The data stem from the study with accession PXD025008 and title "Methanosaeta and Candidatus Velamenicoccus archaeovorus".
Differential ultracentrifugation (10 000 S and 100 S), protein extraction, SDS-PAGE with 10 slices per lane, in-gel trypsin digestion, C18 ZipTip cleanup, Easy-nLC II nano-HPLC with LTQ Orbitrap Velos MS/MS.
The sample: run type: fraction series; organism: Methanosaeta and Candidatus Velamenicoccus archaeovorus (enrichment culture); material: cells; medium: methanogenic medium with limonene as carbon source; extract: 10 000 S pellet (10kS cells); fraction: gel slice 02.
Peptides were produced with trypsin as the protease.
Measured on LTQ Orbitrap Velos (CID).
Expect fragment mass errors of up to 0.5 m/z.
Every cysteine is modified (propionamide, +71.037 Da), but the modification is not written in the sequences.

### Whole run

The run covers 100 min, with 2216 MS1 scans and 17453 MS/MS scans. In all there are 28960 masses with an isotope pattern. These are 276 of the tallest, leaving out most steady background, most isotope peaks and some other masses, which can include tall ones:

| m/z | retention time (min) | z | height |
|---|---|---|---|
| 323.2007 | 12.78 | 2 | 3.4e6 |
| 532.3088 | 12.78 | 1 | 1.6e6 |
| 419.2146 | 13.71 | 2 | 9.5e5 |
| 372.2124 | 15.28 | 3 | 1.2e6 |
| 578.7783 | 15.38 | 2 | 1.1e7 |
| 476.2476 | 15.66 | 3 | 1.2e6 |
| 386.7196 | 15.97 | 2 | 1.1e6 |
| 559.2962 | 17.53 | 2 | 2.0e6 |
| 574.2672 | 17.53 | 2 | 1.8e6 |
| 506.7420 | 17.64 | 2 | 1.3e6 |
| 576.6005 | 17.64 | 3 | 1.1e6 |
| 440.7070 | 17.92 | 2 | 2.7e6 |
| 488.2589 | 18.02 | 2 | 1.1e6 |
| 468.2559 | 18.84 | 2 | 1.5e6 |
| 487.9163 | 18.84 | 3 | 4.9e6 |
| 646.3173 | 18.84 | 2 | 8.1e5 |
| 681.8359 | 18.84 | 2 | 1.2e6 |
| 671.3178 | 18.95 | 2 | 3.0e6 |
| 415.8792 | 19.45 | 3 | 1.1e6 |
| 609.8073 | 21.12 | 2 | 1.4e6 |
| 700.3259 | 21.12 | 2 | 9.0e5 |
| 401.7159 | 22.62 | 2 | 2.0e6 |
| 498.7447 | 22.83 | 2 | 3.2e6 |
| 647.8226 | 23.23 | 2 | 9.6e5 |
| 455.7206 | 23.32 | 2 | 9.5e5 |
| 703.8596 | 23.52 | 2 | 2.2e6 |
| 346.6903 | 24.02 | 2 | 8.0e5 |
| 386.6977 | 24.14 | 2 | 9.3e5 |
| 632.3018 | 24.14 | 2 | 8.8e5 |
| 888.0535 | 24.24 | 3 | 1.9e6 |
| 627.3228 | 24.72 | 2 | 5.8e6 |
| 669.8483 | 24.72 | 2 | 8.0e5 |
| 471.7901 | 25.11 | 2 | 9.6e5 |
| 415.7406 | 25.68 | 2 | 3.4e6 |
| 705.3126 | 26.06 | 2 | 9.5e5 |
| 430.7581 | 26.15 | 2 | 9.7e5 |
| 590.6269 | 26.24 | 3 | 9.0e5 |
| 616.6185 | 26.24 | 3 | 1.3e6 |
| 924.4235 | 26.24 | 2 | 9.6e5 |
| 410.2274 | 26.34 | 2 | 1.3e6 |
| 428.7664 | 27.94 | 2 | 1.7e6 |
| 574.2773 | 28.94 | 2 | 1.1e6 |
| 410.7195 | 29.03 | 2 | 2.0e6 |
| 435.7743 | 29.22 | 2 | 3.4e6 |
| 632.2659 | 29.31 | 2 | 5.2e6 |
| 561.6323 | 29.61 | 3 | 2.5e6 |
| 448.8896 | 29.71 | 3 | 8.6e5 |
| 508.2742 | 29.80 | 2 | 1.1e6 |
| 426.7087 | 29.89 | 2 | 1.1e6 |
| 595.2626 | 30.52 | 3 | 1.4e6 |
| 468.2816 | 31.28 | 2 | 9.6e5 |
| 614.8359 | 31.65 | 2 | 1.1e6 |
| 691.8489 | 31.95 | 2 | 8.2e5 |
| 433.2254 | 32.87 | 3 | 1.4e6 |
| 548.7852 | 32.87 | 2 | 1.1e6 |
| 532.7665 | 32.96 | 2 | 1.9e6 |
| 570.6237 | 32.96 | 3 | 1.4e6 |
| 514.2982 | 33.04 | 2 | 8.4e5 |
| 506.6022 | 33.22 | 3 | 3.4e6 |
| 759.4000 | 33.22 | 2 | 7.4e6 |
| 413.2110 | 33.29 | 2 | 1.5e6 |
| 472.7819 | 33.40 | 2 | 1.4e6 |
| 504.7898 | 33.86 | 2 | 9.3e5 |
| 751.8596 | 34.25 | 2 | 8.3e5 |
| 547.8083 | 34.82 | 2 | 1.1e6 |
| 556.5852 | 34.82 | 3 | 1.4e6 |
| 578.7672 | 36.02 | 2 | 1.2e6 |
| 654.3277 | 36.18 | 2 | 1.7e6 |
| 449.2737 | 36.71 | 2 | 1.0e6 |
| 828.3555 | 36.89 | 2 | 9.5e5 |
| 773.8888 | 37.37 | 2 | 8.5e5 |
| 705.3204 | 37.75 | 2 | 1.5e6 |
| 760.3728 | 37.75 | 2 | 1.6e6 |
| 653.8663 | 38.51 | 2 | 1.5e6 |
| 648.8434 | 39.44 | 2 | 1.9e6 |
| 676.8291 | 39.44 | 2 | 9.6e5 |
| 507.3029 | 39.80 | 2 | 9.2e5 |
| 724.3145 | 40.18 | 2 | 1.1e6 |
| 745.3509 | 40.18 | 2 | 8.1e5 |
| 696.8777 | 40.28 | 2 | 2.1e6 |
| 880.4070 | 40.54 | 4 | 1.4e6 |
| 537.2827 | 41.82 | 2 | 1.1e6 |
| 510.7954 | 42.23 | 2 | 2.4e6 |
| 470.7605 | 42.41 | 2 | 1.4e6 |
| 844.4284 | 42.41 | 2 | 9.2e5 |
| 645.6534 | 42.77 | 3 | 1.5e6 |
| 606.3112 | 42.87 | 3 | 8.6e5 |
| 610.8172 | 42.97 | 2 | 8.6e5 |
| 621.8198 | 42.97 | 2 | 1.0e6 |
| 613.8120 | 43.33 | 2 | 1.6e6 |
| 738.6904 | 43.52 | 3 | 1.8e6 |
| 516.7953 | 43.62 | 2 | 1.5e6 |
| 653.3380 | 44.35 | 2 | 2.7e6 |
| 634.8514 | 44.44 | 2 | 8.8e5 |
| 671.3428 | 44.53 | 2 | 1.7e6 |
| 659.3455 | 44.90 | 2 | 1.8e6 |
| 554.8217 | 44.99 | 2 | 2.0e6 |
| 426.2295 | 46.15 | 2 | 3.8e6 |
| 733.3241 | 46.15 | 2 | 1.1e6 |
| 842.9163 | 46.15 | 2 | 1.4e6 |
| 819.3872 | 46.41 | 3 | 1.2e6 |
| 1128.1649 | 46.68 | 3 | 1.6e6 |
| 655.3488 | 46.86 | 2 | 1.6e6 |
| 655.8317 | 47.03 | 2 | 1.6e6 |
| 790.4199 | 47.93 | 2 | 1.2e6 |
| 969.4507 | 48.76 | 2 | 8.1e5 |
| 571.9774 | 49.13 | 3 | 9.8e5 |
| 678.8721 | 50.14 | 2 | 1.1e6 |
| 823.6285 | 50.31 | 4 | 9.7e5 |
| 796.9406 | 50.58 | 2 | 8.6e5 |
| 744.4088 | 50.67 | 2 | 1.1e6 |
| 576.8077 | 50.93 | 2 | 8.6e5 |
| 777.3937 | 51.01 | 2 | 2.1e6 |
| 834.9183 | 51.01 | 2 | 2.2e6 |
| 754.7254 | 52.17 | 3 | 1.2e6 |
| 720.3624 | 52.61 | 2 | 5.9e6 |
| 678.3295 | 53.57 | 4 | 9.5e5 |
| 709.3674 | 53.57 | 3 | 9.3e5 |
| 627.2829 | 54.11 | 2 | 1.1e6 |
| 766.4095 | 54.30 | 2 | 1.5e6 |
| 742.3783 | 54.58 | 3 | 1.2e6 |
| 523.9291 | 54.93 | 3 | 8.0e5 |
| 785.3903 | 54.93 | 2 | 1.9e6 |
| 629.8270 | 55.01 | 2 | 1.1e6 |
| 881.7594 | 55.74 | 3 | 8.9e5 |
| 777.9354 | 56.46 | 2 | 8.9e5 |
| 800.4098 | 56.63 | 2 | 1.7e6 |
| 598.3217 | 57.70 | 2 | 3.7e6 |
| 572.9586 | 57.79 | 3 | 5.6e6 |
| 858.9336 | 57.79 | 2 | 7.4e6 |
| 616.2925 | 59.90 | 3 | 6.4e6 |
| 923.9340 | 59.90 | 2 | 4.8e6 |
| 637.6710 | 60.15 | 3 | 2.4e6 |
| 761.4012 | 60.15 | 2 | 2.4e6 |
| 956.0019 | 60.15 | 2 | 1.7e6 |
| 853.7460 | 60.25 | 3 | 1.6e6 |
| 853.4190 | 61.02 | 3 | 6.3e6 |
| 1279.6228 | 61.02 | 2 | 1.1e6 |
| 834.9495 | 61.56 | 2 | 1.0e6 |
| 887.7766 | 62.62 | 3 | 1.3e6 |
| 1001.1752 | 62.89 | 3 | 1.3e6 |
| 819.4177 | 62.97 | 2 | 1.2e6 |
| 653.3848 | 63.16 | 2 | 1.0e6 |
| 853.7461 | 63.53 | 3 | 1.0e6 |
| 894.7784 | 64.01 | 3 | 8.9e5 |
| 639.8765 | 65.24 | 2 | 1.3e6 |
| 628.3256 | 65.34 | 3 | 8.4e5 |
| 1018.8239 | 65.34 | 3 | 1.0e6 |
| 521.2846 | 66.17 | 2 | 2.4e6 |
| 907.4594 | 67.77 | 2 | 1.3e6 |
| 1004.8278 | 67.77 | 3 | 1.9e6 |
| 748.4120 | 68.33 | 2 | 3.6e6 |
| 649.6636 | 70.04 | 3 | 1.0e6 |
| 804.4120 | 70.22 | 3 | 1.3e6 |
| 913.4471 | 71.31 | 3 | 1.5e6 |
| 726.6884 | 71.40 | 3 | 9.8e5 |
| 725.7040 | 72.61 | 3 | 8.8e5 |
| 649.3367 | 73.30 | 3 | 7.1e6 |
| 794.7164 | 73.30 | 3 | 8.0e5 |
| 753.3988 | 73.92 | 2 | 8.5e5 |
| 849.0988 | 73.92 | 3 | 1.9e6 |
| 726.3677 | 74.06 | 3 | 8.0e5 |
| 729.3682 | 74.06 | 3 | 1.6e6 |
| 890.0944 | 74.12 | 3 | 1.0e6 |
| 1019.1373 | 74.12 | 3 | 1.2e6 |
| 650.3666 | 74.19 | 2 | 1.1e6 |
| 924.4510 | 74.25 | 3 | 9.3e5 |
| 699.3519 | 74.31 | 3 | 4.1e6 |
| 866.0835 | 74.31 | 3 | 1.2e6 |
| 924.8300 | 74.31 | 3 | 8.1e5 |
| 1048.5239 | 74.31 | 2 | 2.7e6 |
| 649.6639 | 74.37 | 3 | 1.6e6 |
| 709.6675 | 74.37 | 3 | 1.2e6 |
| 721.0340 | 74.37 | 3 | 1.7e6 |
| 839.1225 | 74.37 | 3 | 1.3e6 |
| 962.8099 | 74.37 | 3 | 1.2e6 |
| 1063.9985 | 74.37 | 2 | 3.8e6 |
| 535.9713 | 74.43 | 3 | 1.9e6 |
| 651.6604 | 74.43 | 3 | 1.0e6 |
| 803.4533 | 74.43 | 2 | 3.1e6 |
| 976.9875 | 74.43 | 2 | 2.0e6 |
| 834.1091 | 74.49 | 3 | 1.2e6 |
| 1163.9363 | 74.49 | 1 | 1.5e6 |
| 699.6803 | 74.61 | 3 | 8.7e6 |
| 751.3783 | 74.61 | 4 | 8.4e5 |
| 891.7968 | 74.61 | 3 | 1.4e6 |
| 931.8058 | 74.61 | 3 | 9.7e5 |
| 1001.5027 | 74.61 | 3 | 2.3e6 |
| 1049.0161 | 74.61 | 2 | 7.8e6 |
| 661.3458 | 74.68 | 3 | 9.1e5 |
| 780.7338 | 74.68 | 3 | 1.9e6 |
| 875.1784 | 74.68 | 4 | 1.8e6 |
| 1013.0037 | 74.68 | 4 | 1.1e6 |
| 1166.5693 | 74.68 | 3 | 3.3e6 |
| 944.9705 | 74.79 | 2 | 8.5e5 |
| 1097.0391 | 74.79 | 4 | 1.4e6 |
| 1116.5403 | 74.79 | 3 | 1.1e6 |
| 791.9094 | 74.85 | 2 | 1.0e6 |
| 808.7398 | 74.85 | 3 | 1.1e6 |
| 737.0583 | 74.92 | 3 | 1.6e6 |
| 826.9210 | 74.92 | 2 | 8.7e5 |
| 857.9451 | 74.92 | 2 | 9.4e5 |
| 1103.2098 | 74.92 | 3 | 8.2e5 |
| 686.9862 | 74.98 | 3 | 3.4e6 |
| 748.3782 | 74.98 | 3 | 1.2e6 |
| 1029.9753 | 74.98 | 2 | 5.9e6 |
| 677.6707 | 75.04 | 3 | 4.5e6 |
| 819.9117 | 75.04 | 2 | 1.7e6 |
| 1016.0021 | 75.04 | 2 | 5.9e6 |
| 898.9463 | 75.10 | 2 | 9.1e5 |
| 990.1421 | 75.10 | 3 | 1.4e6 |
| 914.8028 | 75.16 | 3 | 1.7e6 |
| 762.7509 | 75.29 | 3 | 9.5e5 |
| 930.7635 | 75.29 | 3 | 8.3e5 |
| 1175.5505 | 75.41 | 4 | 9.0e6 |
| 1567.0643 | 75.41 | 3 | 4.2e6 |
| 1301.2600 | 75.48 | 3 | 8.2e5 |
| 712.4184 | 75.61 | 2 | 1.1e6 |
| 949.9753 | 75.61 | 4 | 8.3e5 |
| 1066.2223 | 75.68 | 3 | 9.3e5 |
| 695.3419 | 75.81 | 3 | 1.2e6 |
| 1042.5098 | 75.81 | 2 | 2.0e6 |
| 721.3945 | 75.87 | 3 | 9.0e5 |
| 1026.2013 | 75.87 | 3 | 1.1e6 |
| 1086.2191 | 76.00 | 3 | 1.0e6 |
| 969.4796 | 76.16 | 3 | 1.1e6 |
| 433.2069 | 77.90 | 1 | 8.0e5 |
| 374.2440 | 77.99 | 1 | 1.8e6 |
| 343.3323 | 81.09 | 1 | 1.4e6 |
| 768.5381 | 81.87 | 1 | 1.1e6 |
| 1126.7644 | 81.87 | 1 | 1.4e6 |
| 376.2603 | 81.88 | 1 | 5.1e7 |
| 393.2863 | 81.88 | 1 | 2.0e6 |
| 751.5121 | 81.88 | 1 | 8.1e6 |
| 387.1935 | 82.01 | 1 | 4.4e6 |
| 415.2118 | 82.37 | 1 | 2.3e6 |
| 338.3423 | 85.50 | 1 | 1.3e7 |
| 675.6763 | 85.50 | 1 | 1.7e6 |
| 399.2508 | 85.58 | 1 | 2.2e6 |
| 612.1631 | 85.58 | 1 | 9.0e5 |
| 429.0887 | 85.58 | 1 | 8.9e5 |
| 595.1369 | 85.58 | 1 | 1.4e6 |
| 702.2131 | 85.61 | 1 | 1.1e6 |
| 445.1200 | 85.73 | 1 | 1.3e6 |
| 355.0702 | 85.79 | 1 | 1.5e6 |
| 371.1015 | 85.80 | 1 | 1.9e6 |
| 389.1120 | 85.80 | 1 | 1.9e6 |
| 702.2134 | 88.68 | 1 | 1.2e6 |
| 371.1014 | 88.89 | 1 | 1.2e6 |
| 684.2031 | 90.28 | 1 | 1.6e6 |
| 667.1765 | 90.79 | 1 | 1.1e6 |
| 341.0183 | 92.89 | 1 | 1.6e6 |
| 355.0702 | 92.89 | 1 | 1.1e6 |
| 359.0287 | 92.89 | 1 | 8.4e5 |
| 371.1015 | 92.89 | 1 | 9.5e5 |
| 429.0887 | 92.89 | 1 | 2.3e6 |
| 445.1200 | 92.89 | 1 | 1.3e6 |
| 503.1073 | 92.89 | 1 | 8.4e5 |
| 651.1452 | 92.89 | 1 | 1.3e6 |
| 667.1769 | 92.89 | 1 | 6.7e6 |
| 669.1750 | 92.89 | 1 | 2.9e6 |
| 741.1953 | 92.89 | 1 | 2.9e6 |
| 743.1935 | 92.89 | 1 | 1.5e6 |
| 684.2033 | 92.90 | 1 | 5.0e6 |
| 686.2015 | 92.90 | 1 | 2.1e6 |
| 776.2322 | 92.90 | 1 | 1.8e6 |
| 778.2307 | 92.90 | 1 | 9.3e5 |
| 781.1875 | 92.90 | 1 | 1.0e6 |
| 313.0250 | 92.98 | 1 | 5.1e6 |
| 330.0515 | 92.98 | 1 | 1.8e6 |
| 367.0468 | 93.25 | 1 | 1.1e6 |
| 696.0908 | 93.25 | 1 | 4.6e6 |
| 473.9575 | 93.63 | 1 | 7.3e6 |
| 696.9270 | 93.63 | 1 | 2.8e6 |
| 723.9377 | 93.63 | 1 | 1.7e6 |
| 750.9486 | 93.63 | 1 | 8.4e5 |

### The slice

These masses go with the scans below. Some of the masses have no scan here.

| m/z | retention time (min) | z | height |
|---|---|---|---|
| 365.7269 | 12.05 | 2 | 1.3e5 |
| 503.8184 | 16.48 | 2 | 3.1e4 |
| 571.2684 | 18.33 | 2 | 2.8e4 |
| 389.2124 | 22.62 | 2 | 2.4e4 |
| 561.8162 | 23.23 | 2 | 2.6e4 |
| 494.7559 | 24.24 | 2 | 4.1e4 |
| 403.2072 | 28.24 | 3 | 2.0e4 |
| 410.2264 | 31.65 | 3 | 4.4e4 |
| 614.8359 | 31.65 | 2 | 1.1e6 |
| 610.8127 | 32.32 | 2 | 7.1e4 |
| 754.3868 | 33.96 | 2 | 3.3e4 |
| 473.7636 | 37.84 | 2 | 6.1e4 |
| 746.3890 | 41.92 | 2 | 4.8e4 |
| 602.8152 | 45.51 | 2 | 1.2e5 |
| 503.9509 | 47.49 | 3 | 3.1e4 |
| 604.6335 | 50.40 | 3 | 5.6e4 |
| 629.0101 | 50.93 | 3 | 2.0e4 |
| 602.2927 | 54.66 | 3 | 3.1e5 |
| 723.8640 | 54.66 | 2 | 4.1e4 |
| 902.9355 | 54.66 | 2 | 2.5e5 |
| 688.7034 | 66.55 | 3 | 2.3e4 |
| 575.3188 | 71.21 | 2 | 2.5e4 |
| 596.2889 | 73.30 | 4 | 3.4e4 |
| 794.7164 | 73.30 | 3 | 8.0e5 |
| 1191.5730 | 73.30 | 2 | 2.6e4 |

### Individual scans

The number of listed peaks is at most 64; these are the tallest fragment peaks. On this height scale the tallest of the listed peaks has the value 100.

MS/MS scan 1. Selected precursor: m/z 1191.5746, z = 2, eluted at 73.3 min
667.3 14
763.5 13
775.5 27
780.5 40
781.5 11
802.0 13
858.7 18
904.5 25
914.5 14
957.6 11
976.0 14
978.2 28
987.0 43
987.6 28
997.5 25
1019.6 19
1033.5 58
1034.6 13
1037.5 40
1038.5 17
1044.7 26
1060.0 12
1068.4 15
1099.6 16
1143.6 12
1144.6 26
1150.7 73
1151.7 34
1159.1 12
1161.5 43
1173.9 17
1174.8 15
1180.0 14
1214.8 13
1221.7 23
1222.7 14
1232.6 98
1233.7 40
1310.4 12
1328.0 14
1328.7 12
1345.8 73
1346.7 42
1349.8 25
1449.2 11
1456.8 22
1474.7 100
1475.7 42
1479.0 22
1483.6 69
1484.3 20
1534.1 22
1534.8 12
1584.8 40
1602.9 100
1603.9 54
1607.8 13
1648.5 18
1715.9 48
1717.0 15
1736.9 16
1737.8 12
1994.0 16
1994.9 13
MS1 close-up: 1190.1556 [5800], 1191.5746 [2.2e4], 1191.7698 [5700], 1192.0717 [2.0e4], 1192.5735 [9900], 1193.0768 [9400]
Hits:
* FFDEQIKELAQEEEQEIEK, probability 99%
Assigned peaks: {"1602.9": "y13", "1474.7": "y12", "1232.6": "y10", "1345.8": "y11", "1150.7": "b9", "1033.5": "y8", "1603.9": "y13 isotope", "1715.9": "y14", "1161.5": "y9", "987.0": "y16(2+)", "1475.7": "y12 isotope", "1346.7": "y11 isotope", "1037.5": "b8", "1233.7": "y10 isotope", "780.5": "b6", "1151.7": "b9 isotope", "978.2": "y16-H2O(2+)", "775.5": "y6", "1144.6": "y9-NH3", "1044.7": "y17(2+)", "997.5": "b16(2+)", "904.5": "y7", "1349.8": "b11", "1221.7": "b10", "1456.8": "y12-H2O", "1479.0": "b12", "1019.6": "b8-H2O", "858.7": "y14(2+)", "1038.5": "b8 isotope", "1736.9": "b14", "1994.0": "b16", "1717.0": "y14 isotope", "667.3": "b5", "1222.7": "b10 isotope", "1607.8": "b13", "763.5": "b6-NH3", "802.0": "y13(2+)", "1994.9": "b16 isotope", "1034.6": "y8 isotope", "1737.8": "b14 isotope", "1328.7": "y11-NH3", "1143.6": "y9-H2O", "781.5": "b6 isotope"}

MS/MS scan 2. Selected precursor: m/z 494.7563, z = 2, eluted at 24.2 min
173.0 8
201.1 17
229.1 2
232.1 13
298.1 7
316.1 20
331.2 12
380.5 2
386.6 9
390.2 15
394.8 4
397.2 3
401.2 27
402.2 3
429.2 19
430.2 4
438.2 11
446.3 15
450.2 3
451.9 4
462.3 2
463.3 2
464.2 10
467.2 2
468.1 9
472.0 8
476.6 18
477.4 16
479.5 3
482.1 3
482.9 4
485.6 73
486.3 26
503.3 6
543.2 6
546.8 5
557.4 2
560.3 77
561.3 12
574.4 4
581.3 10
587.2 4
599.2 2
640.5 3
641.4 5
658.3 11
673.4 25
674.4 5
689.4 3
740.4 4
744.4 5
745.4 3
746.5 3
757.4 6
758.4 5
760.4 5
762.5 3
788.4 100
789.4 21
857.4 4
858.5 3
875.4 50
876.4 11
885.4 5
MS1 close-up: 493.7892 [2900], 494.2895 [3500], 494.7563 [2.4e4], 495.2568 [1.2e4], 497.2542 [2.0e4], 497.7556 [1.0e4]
Hits:
* ISDINDVGR, probability 99%
Assigned peaks: {"788.4": "y7", "560.3": "y5", "485.6": "precursor-H2O(2+)", "875.4": "y8", "673.4": "y6", "789.4": "y7 isotope", "316.1": "b3", "429.2": "b4", "201.1": "b2", "446.3": "y4", "232.1": "y2", "561.3": "y5 isotope", "331.2": "y3", "876.4": "y8 isotope", "438.2": "y8(2+)", "658.3": "b6", "173.0": "a2", "298.1": "b3-H2O", "757.4": "b7", "674.4": "y6 isotope", "857.4": "y8-H2O", "394.8": "y7(2+)", "430.2": "b4 isotope", "740.4": "b7-NH3"}

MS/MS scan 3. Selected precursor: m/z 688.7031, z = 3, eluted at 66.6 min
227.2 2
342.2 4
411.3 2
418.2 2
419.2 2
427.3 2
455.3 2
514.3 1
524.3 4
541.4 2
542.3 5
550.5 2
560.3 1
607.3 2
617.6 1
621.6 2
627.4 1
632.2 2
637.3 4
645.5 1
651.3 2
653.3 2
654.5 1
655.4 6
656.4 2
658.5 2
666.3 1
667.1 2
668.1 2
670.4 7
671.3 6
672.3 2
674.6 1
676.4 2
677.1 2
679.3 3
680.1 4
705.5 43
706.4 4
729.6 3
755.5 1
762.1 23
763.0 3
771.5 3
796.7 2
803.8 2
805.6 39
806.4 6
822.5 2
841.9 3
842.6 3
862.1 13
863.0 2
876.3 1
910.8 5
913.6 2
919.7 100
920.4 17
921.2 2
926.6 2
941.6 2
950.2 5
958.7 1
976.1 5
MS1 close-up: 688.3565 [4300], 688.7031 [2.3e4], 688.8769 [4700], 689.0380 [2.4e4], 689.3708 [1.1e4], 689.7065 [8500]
Hits:
* IIDLSLPIDDTLAETHAAR, probability 90%
Assigned peaks: {"919.7": "y17(2+)", "705.5": "y13(2+)", "805.6": "y15(2+)", "762.1": "y14(2+)", "862.1": "y16(2+)", "542.3": "b5", "976.1": "y18(2+)", "524.3": "b5-H2O", "637.3": "b6-H2O", "342.2": "b3"}

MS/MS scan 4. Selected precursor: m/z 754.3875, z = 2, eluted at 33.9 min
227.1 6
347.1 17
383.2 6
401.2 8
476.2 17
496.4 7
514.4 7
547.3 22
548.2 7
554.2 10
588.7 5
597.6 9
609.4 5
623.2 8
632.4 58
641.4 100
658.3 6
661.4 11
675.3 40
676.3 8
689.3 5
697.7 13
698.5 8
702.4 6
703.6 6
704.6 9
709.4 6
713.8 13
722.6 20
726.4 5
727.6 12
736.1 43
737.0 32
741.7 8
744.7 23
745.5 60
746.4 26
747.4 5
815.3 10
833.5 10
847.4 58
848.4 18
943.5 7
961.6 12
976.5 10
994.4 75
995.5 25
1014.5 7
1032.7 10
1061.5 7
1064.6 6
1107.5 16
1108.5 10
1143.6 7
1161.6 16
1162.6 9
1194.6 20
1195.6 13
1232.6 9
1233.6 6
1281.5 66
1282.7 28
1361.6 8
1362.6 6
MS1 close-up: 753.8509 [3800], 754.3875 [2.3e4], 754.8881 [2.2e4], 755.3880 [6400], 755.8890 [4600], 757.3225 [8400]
Hits:
* LISSLM[Oxidation]TAQAEAEK, probability 99%
Assigned peaks: {"641.4": "y12(2+)", "994.4": "y9", "1281.5": "y12", "745.5": "precursor-H2O(2+)", "847.4": "y8", "632.4": "y12-H2O(2+)", "675.3": "y6", "1282.7": "y12 isotope", "995.5": "y9 isotope", "547.3": "y5", "1194.6": "y11", "848.4": "y8 isotope", "347.1": "y3", "476.2": "y4", "1107.5": "y10", "1161.6": "b11", "1195.6": "y11 isotope", "961.6": "b9", "661.4": "b6", "815.3": "b8-H2O", "1032.7": "b10", "554.2": "y10(2+)", "976.5": "y9-H2O", "833.5": "b8", "1108.5": "y10 isotope", "1162.6": "b11 isotope", "1232.6": "b12", "1361.6": "b13", "401.2": "b4", "676.3": "y6 isotope", "1143.6": "b11-H2O", "496.4": "b5-H2O", "514.4": "b5", "1014.5": "b10-H2O", "548.2": "y5 isotope", "943.5": "b9-H2O", "1233.6": "b12 isotope", "1362.6": "b13 isotope", "383.2": "b4-H2O", "658.3": "y6-NH3", "227.1": "b2"}

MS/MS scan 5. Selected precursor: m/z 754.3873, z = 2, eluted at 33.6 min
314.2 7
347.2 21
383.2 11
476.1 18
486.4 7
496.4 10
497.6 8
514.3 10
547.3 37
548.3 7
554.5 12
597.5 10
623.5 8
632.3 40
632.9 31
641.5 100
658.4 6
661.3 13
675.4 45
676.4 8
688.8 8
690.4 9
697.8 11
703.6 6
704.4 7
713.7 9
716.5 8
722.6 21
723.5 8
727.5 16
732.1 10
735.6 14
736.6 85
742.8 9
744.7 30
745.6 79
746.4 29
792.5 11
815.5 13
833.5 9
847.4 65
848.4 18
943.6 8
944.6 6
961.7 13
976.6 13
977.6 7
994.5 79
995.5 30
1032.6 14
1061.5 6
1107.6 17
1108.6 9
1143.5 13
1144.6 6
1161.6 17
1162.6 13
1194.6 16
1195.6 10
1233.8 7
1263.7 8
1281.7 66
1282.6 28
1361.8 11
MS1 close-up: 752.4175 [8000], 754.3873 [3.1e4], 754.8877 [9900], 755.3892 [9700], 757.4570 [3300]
The same precursor as scan 4 and at about the same time. The peaks in common include that scan's y6, y8, y9, y10, y10(2+), y11, y12 and y12(2+).
Hits:
* LISSLM[Oxidation]TAQAEAEK, probability 99%
Assigned peaks: {"641.5": "y12(2+)", "994.5": "y9", "745.6": "precursor-H2O(2+)", "1281.7": "y12", "847.4": "y8", "675.4": "y6", "547.3": "y5", "995.5": "y9 isotope", "746.4": "y7", "1282.6": "y12 isotope", "347.2": "y3", "476.1": "y4", "848.4": "y8 isotope", "1107.6": "y10", "1161.6": "b11", "1194.6": "y11", "1032.6": "b10", "1162.6": "b11 isotope", "661.3": "b6", "1143.5": "b11-H2O", "815.5": "b8-H2O", "554.5": "y10(2+)", "697.8": "y13(2+)", "383.2": "b4-H2O", "1361.8": "b13", "514.3": "b5", "1195.6": "y11 isotope", "496.4": "b5-H2O", "1108.6": "y10 isotope", "833.5": "b8", "676.4": "y6 isotope", "943.6": "b9-H2O", "1263.7": "y12-H2O", "548.3": "y5 isotope", "314.2": "b3", "486.4": "a5", "658.4": "y6-NH3"}

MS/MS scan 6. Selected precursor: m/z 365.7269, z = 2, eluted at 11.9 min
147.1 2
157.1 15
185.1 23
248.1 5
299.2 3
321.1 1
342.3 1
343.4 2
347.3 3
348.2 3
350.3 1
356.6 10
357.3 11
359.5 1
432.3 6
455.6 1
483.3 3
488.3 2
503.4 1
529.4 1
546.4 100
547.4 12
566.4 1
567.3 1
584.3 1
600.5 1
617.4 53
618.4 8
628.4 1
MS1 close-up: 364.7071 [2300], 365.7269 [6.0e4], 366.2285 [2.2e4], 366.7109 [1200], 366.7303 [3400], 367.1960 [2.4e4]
Hits:
* IANAITK, probability 99%
Assigned peaks: {"546.4": "y5", "617.4": "y6", "185.1": "b2", "157.1": "a2", "547.4": "y5 isotope", "356.6": "precursor-H2O(2+)", "618.4": "y6 isotope", "432.3": "y4", "248.1": "y2", "299.2": "b3", "483.3": "b5", "147.1": "y1"}

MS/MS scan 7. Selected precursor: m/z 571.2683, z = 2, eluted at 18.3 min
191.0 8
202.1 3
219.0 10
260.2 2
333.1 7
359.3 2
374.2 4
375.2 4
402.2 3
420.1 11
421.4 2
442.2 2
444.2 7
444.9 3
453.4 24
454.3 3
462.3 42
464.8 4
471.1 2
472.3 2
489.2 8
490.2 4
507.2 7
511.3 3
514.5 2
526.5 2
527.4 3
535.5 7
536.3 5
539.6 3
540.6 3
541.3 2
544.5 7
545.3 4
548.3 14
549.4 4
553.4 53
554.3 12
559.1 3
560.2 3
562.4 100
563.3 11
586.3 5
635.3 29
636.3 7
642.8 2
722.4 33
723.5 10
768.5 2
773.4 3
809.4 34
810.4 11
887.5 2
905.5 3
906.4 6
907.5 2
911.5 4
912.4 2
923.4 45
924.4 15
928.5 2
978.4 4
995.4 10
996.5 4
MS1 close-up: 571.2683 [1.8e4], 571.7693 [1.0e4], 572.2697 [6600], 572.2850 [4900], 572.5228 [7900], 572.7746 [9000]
Hits:
* AFNSSSCNIK, probability 99%
Assigned peaks: {"562.4": "precursor-H2O(2+)", "923.4": "y8", "462.3": "y8(2+)", "809.4": "y7", "722.4": "y6", "635.3": "y5", "453.4": "y8-H2O(2+)", "924.4": "y8 isotope", "548.3": "y4", "810.4": "y7 isotope", "420.1": "b4", "723.5": "y6 isotope", "995.4": "b9", "219.0": "b2", "191.0": "a2", "489.2": "b5-H2O", "636.3": "y5 isotope", "507.2": "b5", "333.1": "b3", "906.4": "y8-NH3", "374.2": "y3", "996.5": "b9 isotope", "549.4": "y4 isotope", "978.4": "b9-NH3", "402.2": "b4-H2O", "260.2": "y2", "907.5": "y8-NH3 isotope"}

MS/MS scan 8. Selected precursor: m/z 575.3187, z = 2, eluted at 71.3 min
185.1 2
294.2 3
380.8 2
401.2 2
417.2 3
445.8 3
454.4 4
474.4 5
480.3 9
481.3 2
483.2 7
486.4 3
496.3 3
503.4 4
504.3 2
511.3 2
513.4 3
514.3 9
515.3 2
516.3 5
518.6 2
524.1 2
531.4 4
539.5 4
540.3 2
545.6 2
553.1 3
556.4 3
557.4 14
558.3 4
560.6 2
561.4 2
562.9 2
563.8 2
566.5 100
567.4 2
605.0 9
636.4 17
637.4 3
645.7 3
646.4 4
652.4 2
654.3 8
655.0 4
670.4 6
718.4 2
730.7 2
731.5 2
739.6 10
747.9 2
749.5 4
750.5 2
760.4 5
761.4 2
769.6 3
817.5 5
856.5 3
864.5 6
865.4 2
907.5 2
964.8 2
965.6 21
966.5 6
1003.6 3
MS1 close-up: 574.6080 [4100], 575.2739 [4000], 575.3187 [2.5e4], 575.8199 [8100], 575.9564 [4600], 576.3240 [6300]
Hits:
* ALTDLGVWFK, probability 99%
Assigned peaks: {"566.5": "precursor-H2O(2+)", "965.6": "y8", "636.4": "y5", "514.3": "b5", "480.3": "y3", "670.4": "b7", "966.5": "y8 isotope", "864.5": "y7", "749.5": "y6", "856.5": "b8", "637.4": "y5 isotope", "294.2": "y2", "1003.6": "b9", "496.3": "b5-H2O", "865.4": "y7 isotope", "185.1": "b2", "481.3": "y3 isotope", "652.4": "b7-H2O", "750.5": "y6 isotope", "515.3": "b5 isotope", "401.2": "b4"}

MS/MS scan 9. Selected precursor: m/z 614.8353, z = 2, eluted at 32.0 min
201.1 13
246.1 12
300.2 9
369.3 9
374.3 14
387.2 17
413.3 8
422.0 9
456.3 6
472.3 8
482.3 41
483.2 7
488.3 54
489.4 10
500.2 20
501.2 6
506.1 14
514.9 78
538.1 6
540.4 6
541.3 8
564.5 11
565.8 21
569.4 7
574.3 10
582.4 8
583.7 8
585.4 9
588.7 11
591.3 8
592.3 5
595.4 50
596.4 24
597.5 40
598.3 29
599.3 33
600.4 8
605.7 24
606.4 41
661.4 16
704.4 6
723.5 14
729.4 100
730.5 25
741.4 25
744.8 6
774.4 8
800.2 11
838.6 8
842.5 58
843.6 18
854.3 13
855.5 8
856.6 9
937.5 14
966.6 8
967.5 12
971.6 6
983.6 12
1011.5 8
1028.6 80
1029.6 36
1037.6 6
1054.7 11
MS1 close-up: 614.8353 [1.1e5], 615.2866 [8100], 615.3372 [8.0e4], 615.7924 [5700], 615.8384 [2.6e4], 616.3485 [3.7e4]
Hits:
* TVGELIQNQAR, probability 99%
Assigned peaks: {"729.4": "y6", "1028.6": "y9", "514.9": "y9(2+)", "842.5": "y7", "488.3": "y4", "595.4": "b6-H2O", "482.3": "b5-H2O", "1029.6": "y9 isotope", "599.3": "y5-NH3", "730.5": "y6 isotope", "741.4": "b7", "596.4": "b6-H2O isotope", "500.2": "b5", "843.6": "y7 isotope", "387.2": "b4", "723.5": "b7-H2O", "374.3": "y3", "201.1": "b2", "983.6": "b9", "246.1": "y2", "564.5": "y10(2+)", "489.4": "y4 isotope", "422.0": "y7(2+)", "369.3": "b4-H2O", "585.4": "a6", "600.4": "y5-NH3 isotope", "472.3": "a5", "966.6": "b9-NH3", "1011.5": "y9-NH3", "483.2": "b5-H2O isotope", "501.2": "b5 isotope", "971.6": "y8", "1037.6": "b10-NH3"}

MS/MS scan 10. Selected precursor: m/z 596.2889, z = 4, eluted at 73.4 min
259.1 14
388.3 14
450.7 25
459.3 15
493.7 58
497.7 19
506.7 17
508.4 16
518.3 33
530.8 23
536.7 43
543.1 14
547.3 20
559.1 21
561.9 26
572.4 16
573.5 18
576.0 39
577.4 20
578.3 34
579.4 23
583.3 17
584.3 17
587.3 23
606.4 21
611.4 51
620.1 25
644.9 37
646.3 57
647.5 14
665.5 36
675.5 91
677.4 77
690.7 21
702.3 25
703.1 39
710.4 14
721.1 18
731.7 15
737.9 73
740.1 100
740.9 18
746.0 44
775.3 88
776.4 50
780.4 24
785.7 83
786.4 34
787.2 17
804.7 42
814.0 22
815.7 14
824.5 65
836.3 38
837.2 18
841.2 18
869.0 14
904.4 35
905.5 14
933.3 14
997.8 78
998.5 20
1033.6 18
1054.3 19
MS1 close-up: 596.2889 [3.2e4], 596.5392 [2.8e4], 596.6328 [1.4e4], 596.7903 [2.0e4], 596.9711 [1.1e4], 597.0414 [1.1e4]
Same neutral mass as scan 1, in a different charge state and at about the same time. Recurring here: scan 1's b6, b16(2+), y6, y7 and y8.
Hits:
* FFDEQIKELAQEEEQEIEK, probability 99%
Assigned peaks: {"740.1": "b12(2+)", "675.5": "b11(2+)", "775.3": "y6", "997.8": "b16(2+)", "737.9": "y12(2+)", "646.3": "y5", "611.4": "b10(2+)", "776.4": "y6 isotope", "746.0": "y18(3+)", "804.7": "b13(2+)", "576.0": "b9(2+)", "904.4": "y7", "518.3": "y4", "780.4": "b6", "1054.3": "b17(2+)", "1033.6": "y8", "933.3": "b15(2+)", "388.3": "y6(2+)", "647.5": "y5 isotope", "905.5": "y7 isotope", "869.0": "b14(2+)", "259.1": "y2-NH3"}

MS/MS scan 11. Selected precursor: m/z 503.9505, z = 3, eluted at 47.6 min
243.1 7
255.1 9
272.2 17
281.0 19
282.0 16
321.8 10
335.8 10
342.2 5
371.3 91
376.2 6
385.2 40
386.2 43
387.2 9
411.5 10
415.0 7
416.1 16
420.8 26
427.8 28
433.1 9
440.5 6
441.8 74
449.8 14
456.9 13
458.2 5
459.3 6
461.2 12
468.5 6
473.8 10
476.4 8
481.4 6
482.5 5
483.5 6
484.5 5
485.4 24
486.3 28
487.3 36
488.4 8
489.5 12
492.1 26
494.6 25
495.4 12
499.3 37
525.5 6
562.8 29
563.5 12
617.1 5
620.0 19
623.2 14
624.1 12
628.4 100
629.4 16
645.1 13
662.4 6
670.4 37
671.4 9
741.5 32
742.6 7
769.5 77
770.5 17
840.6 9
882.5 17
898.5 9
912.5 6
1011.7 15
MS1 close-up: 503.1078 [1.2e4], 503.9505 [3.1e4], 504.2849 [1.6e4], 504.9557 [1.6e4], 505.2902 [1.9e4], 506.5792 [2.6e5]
Hits:
* ADDRLVVIEINPR, probability 99%
Assigned peaks: {"628.4": "y5", "371.3": "y6(2+)", "769.5": "b7", "441.8": "b8(2+)", "386.2": "y3", "385.2": "b7(2+)", "670.4": "b6", "499.3": "y4", "741.5": "y6", "562.8": "b10(2+)", "420.8": "y7(2+)", "620.0": "b11(2+)", "882.5": "b8", "770.5": "b7 isotope", "272.2": "y2", "629.4": "y5 isotope", "1011.7": "b9", "335.8": "b6(2+)", "840.6": "y7", "387.2": "y3 isotope", "671.4": "b6 isotope", "742.6": "y6 isotope", "376.2": "b7-H2O(2+)", "662.4": "y11(2+)", "481.4": "y4-H2O", "458.2": "b4"}

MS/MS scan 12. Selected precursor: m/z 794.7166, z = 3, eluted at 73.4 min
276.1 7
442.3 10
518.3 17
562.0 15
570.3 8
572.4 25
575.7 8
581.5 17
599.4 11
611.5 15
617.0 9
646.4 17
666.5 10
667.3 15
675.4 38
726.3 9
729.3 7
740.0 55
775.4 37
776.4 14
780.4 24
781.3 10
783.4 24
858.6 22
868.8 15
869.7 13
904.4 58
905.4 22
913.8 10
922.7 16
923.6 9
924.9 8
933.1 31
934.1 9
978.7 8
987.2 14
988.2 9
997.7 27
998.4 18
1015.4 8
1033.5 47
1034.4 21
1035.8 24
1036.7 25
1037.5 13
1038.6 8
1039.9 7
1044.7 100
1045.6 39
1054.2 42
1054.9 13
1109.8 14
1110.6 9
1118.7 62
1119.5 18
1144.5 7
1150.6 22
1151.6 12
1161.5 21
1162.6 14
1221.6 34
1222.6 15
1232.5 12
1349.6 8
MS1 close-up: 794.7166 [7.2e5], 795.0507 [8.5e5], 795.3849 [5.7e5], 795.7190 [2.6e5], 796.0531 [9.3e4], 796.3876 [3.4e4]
Same neutral mass as scan 10, in a different charge state and at about the same time. The peaks in common include scan 10's b15(2+), b16(2+), b17(2+), y4, y5, y6, y7 and y8.
Hits:
* FFDEQIKELAQEEEQEIEK, probability 99%
Assigned peaks: {"1044.7": "y17(2+)", "1118.7": "b18(2+)", "904.4": "y7", "740.0": "b12(2+)", "1033.5": "y8", "1054.2": "b17(2+)", "675.4": "b11(2+)", "775.4": "y6", "1221.6": "b10", "933.1": "b15(2+)", "997.7": "b16(2+)", "780.4": "b6", "858.6": "y14(2+)", "905.4": "y7 isotope", "1150.6": "b9", "1161.5": "y9", "1034.4": "y8 isotope", "581.5": "y9(2+)", "646.4": "y5", "518.3": "y4", "922.7": "y15(2+)", "667.3": "b5", "1222.6": "b10 isotope", "868.8": "b14(2+)", "611.5": "b10(2+)", "1162.6": "y9 isotope", "776.4": "y6 isotope", "987.2": "y16(2+)", "1151.6": "b9 isotope", "1232.5": "y10", "781.3": "b6 isotope", "666.5": "b11-H2O(2+)", "617.0": "y10(2+)", "1349.6": "b11", "575.7": "b9(2+)", "1144.5": "y9-NH3", "276.1": "y2"}

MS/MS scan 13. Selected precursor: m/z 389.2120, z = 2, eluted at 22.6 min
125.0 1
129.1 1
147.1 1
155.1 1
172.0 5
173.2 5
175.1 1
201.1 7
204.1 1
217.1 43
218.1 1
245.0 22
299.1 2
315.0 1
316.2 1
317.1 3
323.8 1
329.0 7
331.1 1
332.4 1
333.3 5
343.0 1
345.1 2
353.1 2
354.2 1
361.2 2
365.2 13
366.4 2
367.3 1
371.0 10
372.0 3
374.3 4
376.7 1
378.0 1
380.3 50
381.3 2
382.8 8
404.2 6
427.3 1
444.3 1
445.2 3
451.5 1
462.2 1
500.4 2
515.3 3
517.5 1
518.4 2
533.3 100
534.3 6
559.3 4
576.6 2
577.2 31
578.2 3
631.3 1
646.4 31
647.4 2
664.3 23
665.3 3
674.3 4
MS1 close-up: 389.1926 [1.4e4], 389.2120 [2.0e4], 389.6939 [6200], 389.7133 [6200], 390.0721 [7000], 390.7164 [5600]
Hits:
* MIESLGK, probability 99%
Assigned peaks: {"533.3": "y5", "380.3": "precursor-H2O(2+)", "217.1": "a2", "646.4": "y6", "245.0": "b2", "404.2": "y4", "534.3": "y5 isotope", "374.3": "b3", "515.3": "y5-H2O", "317.1": "y3", "647.4": "y6 isotope"}

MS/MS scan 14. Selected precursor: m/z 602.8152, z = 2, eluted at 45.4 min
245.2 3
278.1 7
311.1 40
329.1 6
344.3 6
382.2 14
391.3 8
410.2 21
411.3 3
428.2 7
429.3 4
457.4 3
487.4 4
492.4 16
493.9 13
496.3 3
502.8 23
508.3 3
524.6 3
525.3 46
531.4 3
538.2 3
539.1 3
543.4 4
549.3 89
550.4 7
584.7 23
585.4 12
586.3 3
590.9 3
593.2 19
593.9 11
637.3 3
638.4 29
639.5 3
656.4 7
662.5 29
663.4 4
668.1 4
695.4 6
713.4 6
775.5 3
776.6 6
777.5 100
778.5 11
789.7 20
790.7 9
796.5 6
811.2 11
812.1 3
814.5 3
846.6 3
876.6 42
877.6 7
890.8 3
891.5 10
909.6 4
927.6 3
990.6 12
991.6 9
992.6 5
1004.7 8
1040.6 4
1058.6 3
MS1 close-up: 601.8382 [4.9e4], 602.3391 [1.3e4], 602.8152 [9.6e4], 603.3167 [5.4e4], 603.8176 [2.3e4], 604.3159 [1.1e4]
Hits:
* EAQVDIGTIMK, probability 99%
Assigned peaks: {"777.5": "y7", "549.3": "y5", "525.3": "b5-H2O", "876.6": "y8", "311.1": "b3-H2O", "638.4": "b6-H2O", "662.5": "y6", "502.8": "y9(2+)", "410.2": "b4-H2O", "492.4": "y4", "493.9": "y9-H2O(2+)", "778.5": "y7 isotope", "391.3": "y3", "1004.7": "y9", "550.4": "y5 isotope", "656.4": "b6", "428.2": "b4", "278.1": "y2", "877.6": "y8 isotope", "695.4": "b7-H2O", "713.4": "b7", "796.5": "b8-H2O", "663.4": "y6 isotope", "909.6": "b9-H2O", "1040.6": "b10-H2O", "543.4": "b5", "927.6": "b9", "814.5": "b8", "531.4": "y5-H2O"}

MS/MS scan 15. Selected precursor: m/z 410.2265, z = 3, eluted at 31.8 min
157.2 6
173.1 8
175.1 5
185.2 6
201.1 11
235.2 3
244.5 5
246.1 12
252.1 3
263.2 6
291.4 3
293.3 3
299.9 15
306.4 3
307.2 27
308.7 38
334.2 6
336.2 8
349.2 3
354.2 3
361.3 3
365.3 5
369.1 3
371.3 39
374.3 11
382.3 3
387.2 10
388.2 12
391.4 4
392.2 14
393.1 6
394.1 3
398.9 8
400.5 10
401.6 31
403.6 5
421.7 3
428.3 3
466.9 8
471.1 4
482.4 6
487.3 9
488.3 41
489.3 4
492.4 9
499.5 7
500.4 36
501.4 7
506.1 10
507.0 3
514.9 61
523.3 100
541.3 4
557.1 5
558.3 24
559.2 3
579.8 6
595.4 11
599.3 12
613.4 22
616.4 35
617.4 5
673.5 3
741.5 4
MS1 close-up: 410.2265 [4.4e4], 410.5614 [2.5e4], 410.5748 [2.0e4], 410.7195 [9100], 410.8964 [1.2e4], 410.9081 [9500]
Same neutral mass as scan 9, in a different charge state and at about the same time. The peaks in common include that scan's b2, b4, b5, b7, y2, y3, y4 and y9(2+).
Hits:
* TVGELIQNQAR, probability 99%
Assigned peaks: {"514.9": "y9(2+)", "488.3": "y4", "371.3": "b7(2+)", "308.7": "y5(2+)", "500.4": "b5", "616.4": "y5", "307.2": "b6(2+)", "613.4": "b6", "599.3": "y5-NH3", "246.1": "y2", "595.4": "b6-H2O", "201.1": "b2", "374.3": "y3", "387.2": "b4", "492.4": "b9(2+)", "501.4": "b5 isotope", "157.2": "y1-H2O", "175.1": "y1", "617.4": "y5 isotope", "365.3": "y6(2+)", "489.3": "y4 isotope", "741.5": "b7", "428.3": "b8(2+)"}

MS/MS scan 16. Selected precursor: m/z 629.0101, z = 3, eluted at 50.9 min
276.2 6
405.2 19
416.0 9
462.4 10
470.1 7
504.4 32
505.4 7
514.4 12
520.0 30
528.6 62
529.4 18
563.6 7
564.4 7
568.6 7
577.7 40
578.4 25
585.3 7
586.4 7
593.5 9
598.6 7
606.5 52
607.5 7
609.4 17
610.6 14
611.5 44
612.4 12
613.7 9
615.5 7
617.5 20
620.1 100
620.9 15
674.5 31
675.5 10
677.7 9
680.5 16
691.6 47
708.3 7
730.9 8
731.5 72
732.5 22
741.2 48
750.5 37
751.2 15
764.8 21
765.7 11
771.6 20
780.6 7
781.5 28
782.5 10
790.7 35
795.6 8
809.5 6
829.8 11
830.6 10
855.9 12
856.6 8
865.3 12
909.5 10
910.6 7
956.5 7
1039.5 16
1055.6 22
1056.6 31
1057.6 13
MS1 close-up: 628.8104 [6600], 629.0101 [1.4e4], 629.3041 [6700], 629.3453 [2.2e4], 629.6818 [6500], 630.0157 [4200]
Hits:
* GVAELDGKGEVVGGIVVMR, probability 99%
Assigned peaks: {"731.5": "y7", "528.6": "b11(2+)", "606.5": "b13(2+)", "741.2": "b16(2+)", "691.6": "b15(2+)", "790.7": "b17(2+)", "504.4": "y4", "674.5": "y6", "781.5": "b17-H2O(2+)", "1055.6": "b11", "732.5": "y7 isotope", "617.5": "y5", "405.2": "y3 or b9-H2O(2+)", "865.3": "y17(2+)", "829.8": "y16(2+)", "830.6": "y8", "675.5": "y6 isotope", "585.3": "b6", "708.3": "y14(2+)", "505.4": "y4 isotope", "956.5": "b10", "809.5": "b9-H2O"}

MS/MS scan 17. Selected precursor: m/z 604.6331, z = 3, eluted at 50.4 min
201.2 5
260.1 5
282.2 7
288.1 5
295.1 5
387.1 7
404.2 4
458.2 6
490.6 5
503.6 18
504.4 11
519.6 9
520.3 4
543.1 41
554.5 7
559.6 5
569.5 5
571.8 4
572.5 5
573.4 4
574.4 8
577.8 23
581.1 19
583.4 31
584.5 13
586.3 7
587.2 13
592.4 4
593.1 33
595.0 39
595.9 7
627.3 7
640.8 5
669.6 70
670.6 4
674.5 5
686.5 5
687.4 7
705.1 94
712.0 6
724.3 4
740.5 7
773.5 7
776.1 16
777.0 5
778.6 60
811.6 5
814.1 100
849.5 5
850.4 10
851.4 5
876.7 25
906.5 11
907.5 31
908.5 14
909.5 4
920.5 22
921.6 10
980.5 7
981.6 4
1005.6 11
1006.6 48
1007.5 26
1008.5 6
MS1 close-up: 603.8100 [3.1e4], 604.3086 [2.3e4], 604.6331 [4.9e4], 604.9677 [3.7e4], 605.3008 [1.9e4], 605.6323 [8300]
Hits:
* ANAM[Oxidation]AGLENIALWHER, probability 99%
Assigned peaks: {"814.1": "y14(2+)", "705.1": "y12(2+)", "669.6": "y11(2+)", "778.6": "y13(2+)", "543.1": "y14(3+)", "593.1": "b12(2+)", "907.5": "y7-NH3", "581.1": "y15(3+)", "908.5": "y7-NH3 isotope", "906.5": "y7-H2O", "519.6": "y13(3+) or y8(2+)", "387.1": "b4-NH3", "740.5": "y5", "458.2": "b5-NH3", "640.8": "y10(2+)", "686.5": "b13(2+)", "404.2": "b4"}

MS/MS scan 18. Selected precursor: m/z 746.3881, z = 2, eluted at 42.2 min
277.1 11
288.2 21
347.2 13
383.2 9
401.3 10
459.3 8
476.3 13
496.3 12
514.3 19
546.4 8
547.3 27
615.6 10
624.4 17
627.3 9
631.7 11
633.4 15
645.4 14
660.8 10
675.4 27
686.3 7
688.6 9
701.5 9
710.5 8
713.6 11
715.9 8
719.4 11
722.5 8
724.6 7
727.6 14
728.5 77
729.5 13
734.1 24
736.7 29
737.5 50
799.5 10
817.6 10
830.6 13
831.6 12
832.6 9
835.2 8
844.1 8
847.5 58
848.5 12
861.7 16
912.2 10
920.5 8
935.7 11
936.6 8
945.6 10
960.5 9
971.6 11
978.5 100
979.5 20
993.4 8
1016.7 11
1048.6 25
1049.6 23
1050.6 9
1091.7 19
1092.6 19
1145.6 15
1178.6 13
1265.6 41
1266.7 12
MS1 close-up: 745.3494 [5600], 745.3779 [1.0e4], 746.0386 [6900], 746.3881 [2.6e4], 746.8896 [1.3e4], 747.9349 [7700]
Relative to scan 5, the neutral mass is about 16.00 Da lighter. The peaks in common include scan 5's b5, y3, y4, y5, y6 and y8. Moved by the same mass: that scan's b6 to 645.4, b8 to 817.6, b10 to 1016.7, b11 to 1145.6, y9 to 978.5.
Hits:
* LISSLMTAQAEAEK, probability 99%
Assigned peaks: {"978.5": "y9", "728.5": "b7-H2O", "847.5": "y8", "737.5": "precursor-H2O(2+)", "1265.6": "y12", "675.4": "y6", "547.3": "y5", "979.5": "y9 isotope", "514.3": "b5", "1091.7": "y10", "1145.6": "b11", "633.4": "y12(2+)", "645.4": "b6", "1178.6": "y11", "476.3": "y4", "729.5": "b7-H2O isotope", "347.2": "y3", "848.5": "y8 isotope", "496.3": "b5-H2O", "1266.7": "y12 isotope", "1016.7": "b10", "945.6": "b9", "817.6": "b8", "401.3": "b4", "799.5": "b8-H2O", "627.3": "b6-H2O", "960.5": "y9-H2O", "459.3": "y4-NH3", "546.4": "y10(2+)"}

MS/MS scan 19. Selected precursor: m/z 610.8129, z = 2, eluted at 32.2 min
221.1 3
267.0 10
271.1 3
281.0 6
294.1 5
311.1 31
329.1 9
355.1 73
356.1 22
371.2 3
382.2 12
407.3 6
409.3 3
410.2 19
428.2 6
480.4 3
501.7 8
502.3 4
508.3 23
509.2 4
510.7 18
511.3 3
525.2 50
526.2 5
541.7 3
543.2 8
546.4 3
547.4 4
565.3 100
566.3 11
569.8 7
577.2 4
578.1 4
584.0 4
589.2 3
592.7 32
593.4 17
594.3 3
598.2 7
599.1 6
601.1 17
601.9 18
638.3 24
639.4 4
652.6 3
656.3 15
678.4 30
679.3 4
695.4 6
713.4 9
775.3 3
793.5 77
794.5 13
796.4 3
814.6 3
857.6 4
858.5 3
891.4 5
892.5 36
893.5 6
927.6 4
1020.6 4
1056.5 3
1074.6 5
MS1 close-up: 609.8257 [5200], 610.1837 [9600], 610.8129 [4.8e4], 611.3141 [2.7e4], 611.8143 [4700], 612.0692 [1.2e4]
Compared with scan 14, the neutral mass is about 16.00 Da heavier. Shared peaks include scan 14's b4, b5, b6, b7 and b9. Shifted by that mass: scan 14's y2 to 294.1, y3 to 407.3, y4 to 508.3, y5 to 565.3, y6 to 678.4.
Hits:
* EAQVDIGTIM[Oxidation]K, probability 99%
Assigned peaks: {"565.3": "y5", "793.5": "y7", "525.2": "b5-H2O", "892.5": "y8", "311.1": "b3-H2O", "678.4": "y6", "638.3": "b6-H2O", "508.3": "y4", "410.2": "b4-H2O", "510.7": "y9(2+)", "601.9": "precursor-H2O(2+)", "656.3": "b6", "794.5": "y7 isotope", "566.3": "y5 isotope", "713.4": "b7", "329.1": "b3", "543.2": "b5", "407.3": "y3", "893.5": "y8 isotope", "428.2": "b4", "695.4": "b7-H2O", "294.1": "y2", "679.3": "y6 isotope", "547.4": "y5-H2O", "927.6": "b9", "1020.6": "y9", "509.2": "y4 isotope", "546.4": "y10(2+)", "1056.5": "b10-H2O", "796.4": "b8-H2O", "775.3": "y7-H2O"}

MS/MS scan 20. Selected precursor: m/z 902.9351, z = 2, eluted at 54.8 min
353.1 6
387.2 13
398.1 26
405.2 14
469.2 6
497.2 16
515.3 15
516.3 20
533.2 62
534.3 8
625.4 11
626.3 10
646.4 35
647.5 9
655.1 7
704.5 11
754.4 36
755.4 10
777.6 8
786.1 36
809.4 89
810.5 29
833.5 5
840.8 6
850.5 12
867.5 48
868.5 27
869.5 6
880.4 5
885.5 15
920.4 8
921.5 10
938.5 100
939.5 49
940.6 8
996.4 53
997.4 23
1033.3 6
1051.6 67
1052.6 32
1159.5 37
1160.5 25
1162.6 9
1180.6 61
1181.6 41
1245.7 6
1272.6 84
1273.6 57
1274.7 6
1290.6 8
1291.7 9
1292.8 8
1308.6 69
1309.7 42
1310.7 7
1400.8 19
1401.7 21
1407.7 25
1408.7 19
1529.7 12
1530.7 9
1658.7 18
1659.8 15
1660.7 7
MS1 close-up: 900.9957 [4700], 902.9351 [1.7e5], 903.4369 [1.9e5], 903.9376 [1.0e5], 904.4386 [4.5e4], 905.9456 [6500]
Hits:
* AYYVQEIEYIQEEK, probability 99%
Assigned peaks: {"938.5": "y7", "809.4": "y6", "1272.6": "b10", "1308.6": "y10", "1051.6": "y8", "533.2": "y4", "1180.6": "y9", "1273.6": "b10 isotope", "996.4": "b8", "939.5": "y7 isotope", "867.5": "b7", "1309.7": "y10 isotope", "1181.6": "y9 isotope", "1159.5": "b9", "754.4": "b6", "786.1": "y12(2+)", "646.4": "y5", "1052.6": "y8 isotope", "810.5": "y6 isotope", "868.5": "b7 isotope", "398.1": "b3", "1407.7": "y11", "1160.5": "b9 isotope", "997.4": "b8 isotope", "516.3": "y4-NH3", "1400.8": "b11", "1408.7": "y11 isotope", "1658.7": "b13", "497.2": "b4", "515.3": "y4-H2O", "1659.8": "b13 isotope", "405.2": "y3", "387.2": "y3-H2O", "1529.7": "b12", "850.5": "b7-NH3", "625.4": "b5", "704.5": "y11(2+)", "755.4": "b6 isotope", "921.5": "y7-NH3", "1530.7": "b12 isotope", "1291.7": "y10-NH3", "647.5": "y5 isotope", "1162.6": "y9-H2O", "1290.6": "y10-H2O", "1292.8": "y10-NH3 isotope", "920.4": "y7-H2O", "534.3": "y4 isotope", "655.1": "y10(2+)", "469.2": "a4"}

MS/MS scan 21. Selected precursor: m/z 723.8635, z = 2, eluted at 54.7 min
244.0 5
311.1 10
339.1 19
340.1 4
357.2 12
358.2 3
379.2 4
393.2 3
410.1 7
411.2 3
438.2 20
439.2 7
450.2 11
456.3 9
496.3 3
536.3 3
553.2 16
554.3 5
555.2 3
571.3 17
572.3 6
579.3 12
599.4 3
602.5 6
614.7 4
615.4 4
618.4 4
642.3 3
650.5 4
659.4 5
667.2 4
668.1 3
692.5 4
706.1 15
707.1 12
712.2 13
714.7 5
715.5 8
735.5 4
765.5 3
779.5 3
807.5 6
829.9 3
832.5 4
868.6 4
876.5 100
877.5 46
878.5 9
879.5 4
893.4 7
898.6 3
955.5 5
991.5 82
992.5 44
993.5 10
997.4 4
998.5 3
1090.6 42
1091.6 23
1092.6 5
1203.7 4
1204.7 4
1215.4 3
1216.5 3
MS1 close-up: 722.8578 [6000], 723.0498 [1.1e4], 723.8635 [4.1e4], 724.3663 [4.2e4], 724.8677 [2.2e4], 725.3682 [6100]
Hits:
* ENIVDPSLEAFGR, probability 99%
Assigned peaks: {"876.5": "y8", "991.5": "y9", "877.5": "y8 isotope", "992.5": "y9 isotope", "1090.6": "y10", "1091.6": "y10 isotope", "438.2": "b4-H2O", "339.1": "b3-H2O", "571.3": "b5", "553.2": "b5-H2O", "579.3": "y5", "357.2": "b3", "450.2": "y4", "456.3": "b4", "602.5": "y11(2+)", "572.3": "b5 isotope", "244.0": "b2", "659.4": "y12(2+)", "692.5": "y6", "1203.7": "y11", "868.6": "b8", "379.2": "y3", "997.4": "b9", "779.5": "y7", "496.3": "y9(2+)", "358.2": "b3 isotope"}

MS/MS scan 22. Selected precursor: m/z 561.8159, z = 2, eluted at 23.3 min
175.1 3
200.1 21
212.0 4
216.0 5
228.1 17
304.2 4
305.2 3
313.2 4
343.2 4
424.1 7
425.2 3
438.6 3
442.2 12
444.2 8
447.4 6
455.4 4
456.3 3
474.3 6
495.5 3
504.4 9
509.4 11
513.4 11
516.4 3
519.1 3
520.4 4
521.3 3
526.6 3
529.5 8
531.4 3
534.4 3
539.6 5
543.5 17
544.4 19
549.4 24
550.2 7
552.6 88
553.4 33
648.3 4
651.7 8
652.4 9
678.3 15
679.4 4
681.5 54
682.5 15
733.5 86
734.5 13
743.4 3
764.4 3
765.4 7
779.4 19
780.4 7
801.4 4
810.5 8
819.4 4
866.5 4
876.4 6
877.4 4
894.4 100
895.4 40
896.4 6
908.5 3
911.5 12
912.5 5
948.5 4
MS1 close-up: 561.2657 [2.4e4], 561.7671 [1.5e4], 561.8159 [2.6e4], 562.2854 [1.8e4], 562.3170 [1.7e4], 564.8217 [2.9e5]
Hits:
* QVVDGAPLAPR, probability 60%
Assigned peaks: {"552.6": "precursor-H2O(2+)", "681.5": "y7", "200.1": "a2", "779.4": "y8-NH3", "228.1": "b2", "682.5": "y7 isotope", "442.2": "b4", "424.1": "b4-H2O", "343.2": "y3", "948.5": "b10", "175.1": "y1"}

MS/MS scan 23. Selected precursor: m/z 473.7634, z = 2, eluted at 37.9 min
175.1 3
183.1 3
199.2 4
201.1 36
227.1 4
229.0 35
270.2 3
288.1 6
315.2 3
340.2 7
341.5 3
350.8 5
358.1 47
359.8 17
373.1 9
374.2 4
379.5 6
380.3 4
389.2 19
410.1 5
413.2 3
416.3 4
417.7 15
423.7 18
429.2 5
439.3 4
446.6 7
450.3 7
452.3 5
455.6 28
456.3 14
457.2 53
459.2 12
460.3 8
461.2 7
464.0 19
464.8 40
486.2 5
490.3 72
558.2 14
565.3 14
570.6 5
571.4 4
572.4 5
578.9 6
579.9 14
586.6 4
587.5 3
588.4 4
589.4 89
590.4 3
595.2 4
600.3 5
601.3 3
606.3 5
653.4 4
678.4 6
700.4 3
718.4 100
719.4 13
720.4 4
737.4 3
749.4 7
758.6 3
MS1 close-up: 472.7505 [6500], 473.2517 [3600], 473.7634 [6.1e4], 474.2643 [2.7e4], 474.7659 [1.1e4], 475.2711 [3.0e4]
Hits:
* DLEVTTLR, probability 99%
Assigned peaks: {"718.4": "y6", "589.4": "y5", "490.3": "y4", "457.2": "b4", "358.1": "b3", "464.8": "precursor-H2O(2+)", "201.1": "a2", "229.0": "b2", "389.2": "y3", "359.8": "y6(2+)", "558.2": "b5", "719.4": "y6 isotope", "340.2": "b3-H2O", "288.1": "y2", "429.2": "a4", "439.3": "b4-H2O", "270.2": "y2-H2O", "590.4": "y5 isotope", "175.1": "y1", "700.4": "y6-H2O"}

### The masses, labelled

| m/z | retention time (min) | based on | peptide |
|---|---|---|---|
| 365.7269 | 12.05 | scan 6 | IANAITK |
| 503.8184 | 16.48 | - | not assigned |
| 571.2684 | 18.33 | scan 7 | AFNSSSCNIK |
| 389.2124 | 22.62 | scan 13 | MIESLGK |
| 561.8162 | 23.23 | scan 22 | QVVDGAPLAPR (uncertain) |
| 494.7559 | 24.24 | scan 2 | ISDINDVGR |
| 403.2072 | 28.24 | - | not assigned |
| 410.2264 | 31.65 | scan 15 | TVGELIQNQAR |
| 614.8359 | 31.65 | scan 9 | TVGELIQNQAR |
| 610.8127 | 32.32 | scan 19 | EAQVDIGTIM[Oxidation]K |
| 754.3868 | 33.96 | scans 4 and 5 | LISSLM[Oxidation]TAQAEAEK |
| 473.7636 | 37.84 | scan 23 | DLEVTTLR |
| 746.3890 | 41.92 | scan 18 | LISSLMTAQAEAEK |
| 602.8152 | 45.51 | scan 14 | EAQVDIGTIMK |
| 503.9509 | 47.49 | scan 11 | ADDRLVVIEINPR |
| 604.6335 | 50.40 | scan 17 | ANAM[Oxidation]AGLENIALWHER |
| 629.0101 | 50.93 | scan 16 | GVAELDGKGEVVGGIVVMR |
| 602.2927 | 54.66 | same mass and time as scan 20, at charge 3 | AYYVQEIEYIQEEK |
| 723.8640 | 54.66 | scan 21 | ENIVDPSLEAFGR |
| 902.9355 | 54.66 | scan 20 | AYYVQEIEYIQEEK |
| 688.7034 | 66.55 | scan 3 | IIDLSLPIDDTLAETHAAR |
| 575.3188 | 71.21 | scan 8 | ALTDLGVWFK |
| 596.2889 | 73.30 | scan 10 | FFDEQIKELAQEEEQEIEK |
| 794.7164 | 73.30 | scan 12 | FFDEQIKELAQEEEQEIEK |
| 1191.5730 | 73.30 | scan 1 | FFDEQIKELAQEEEQEIEK |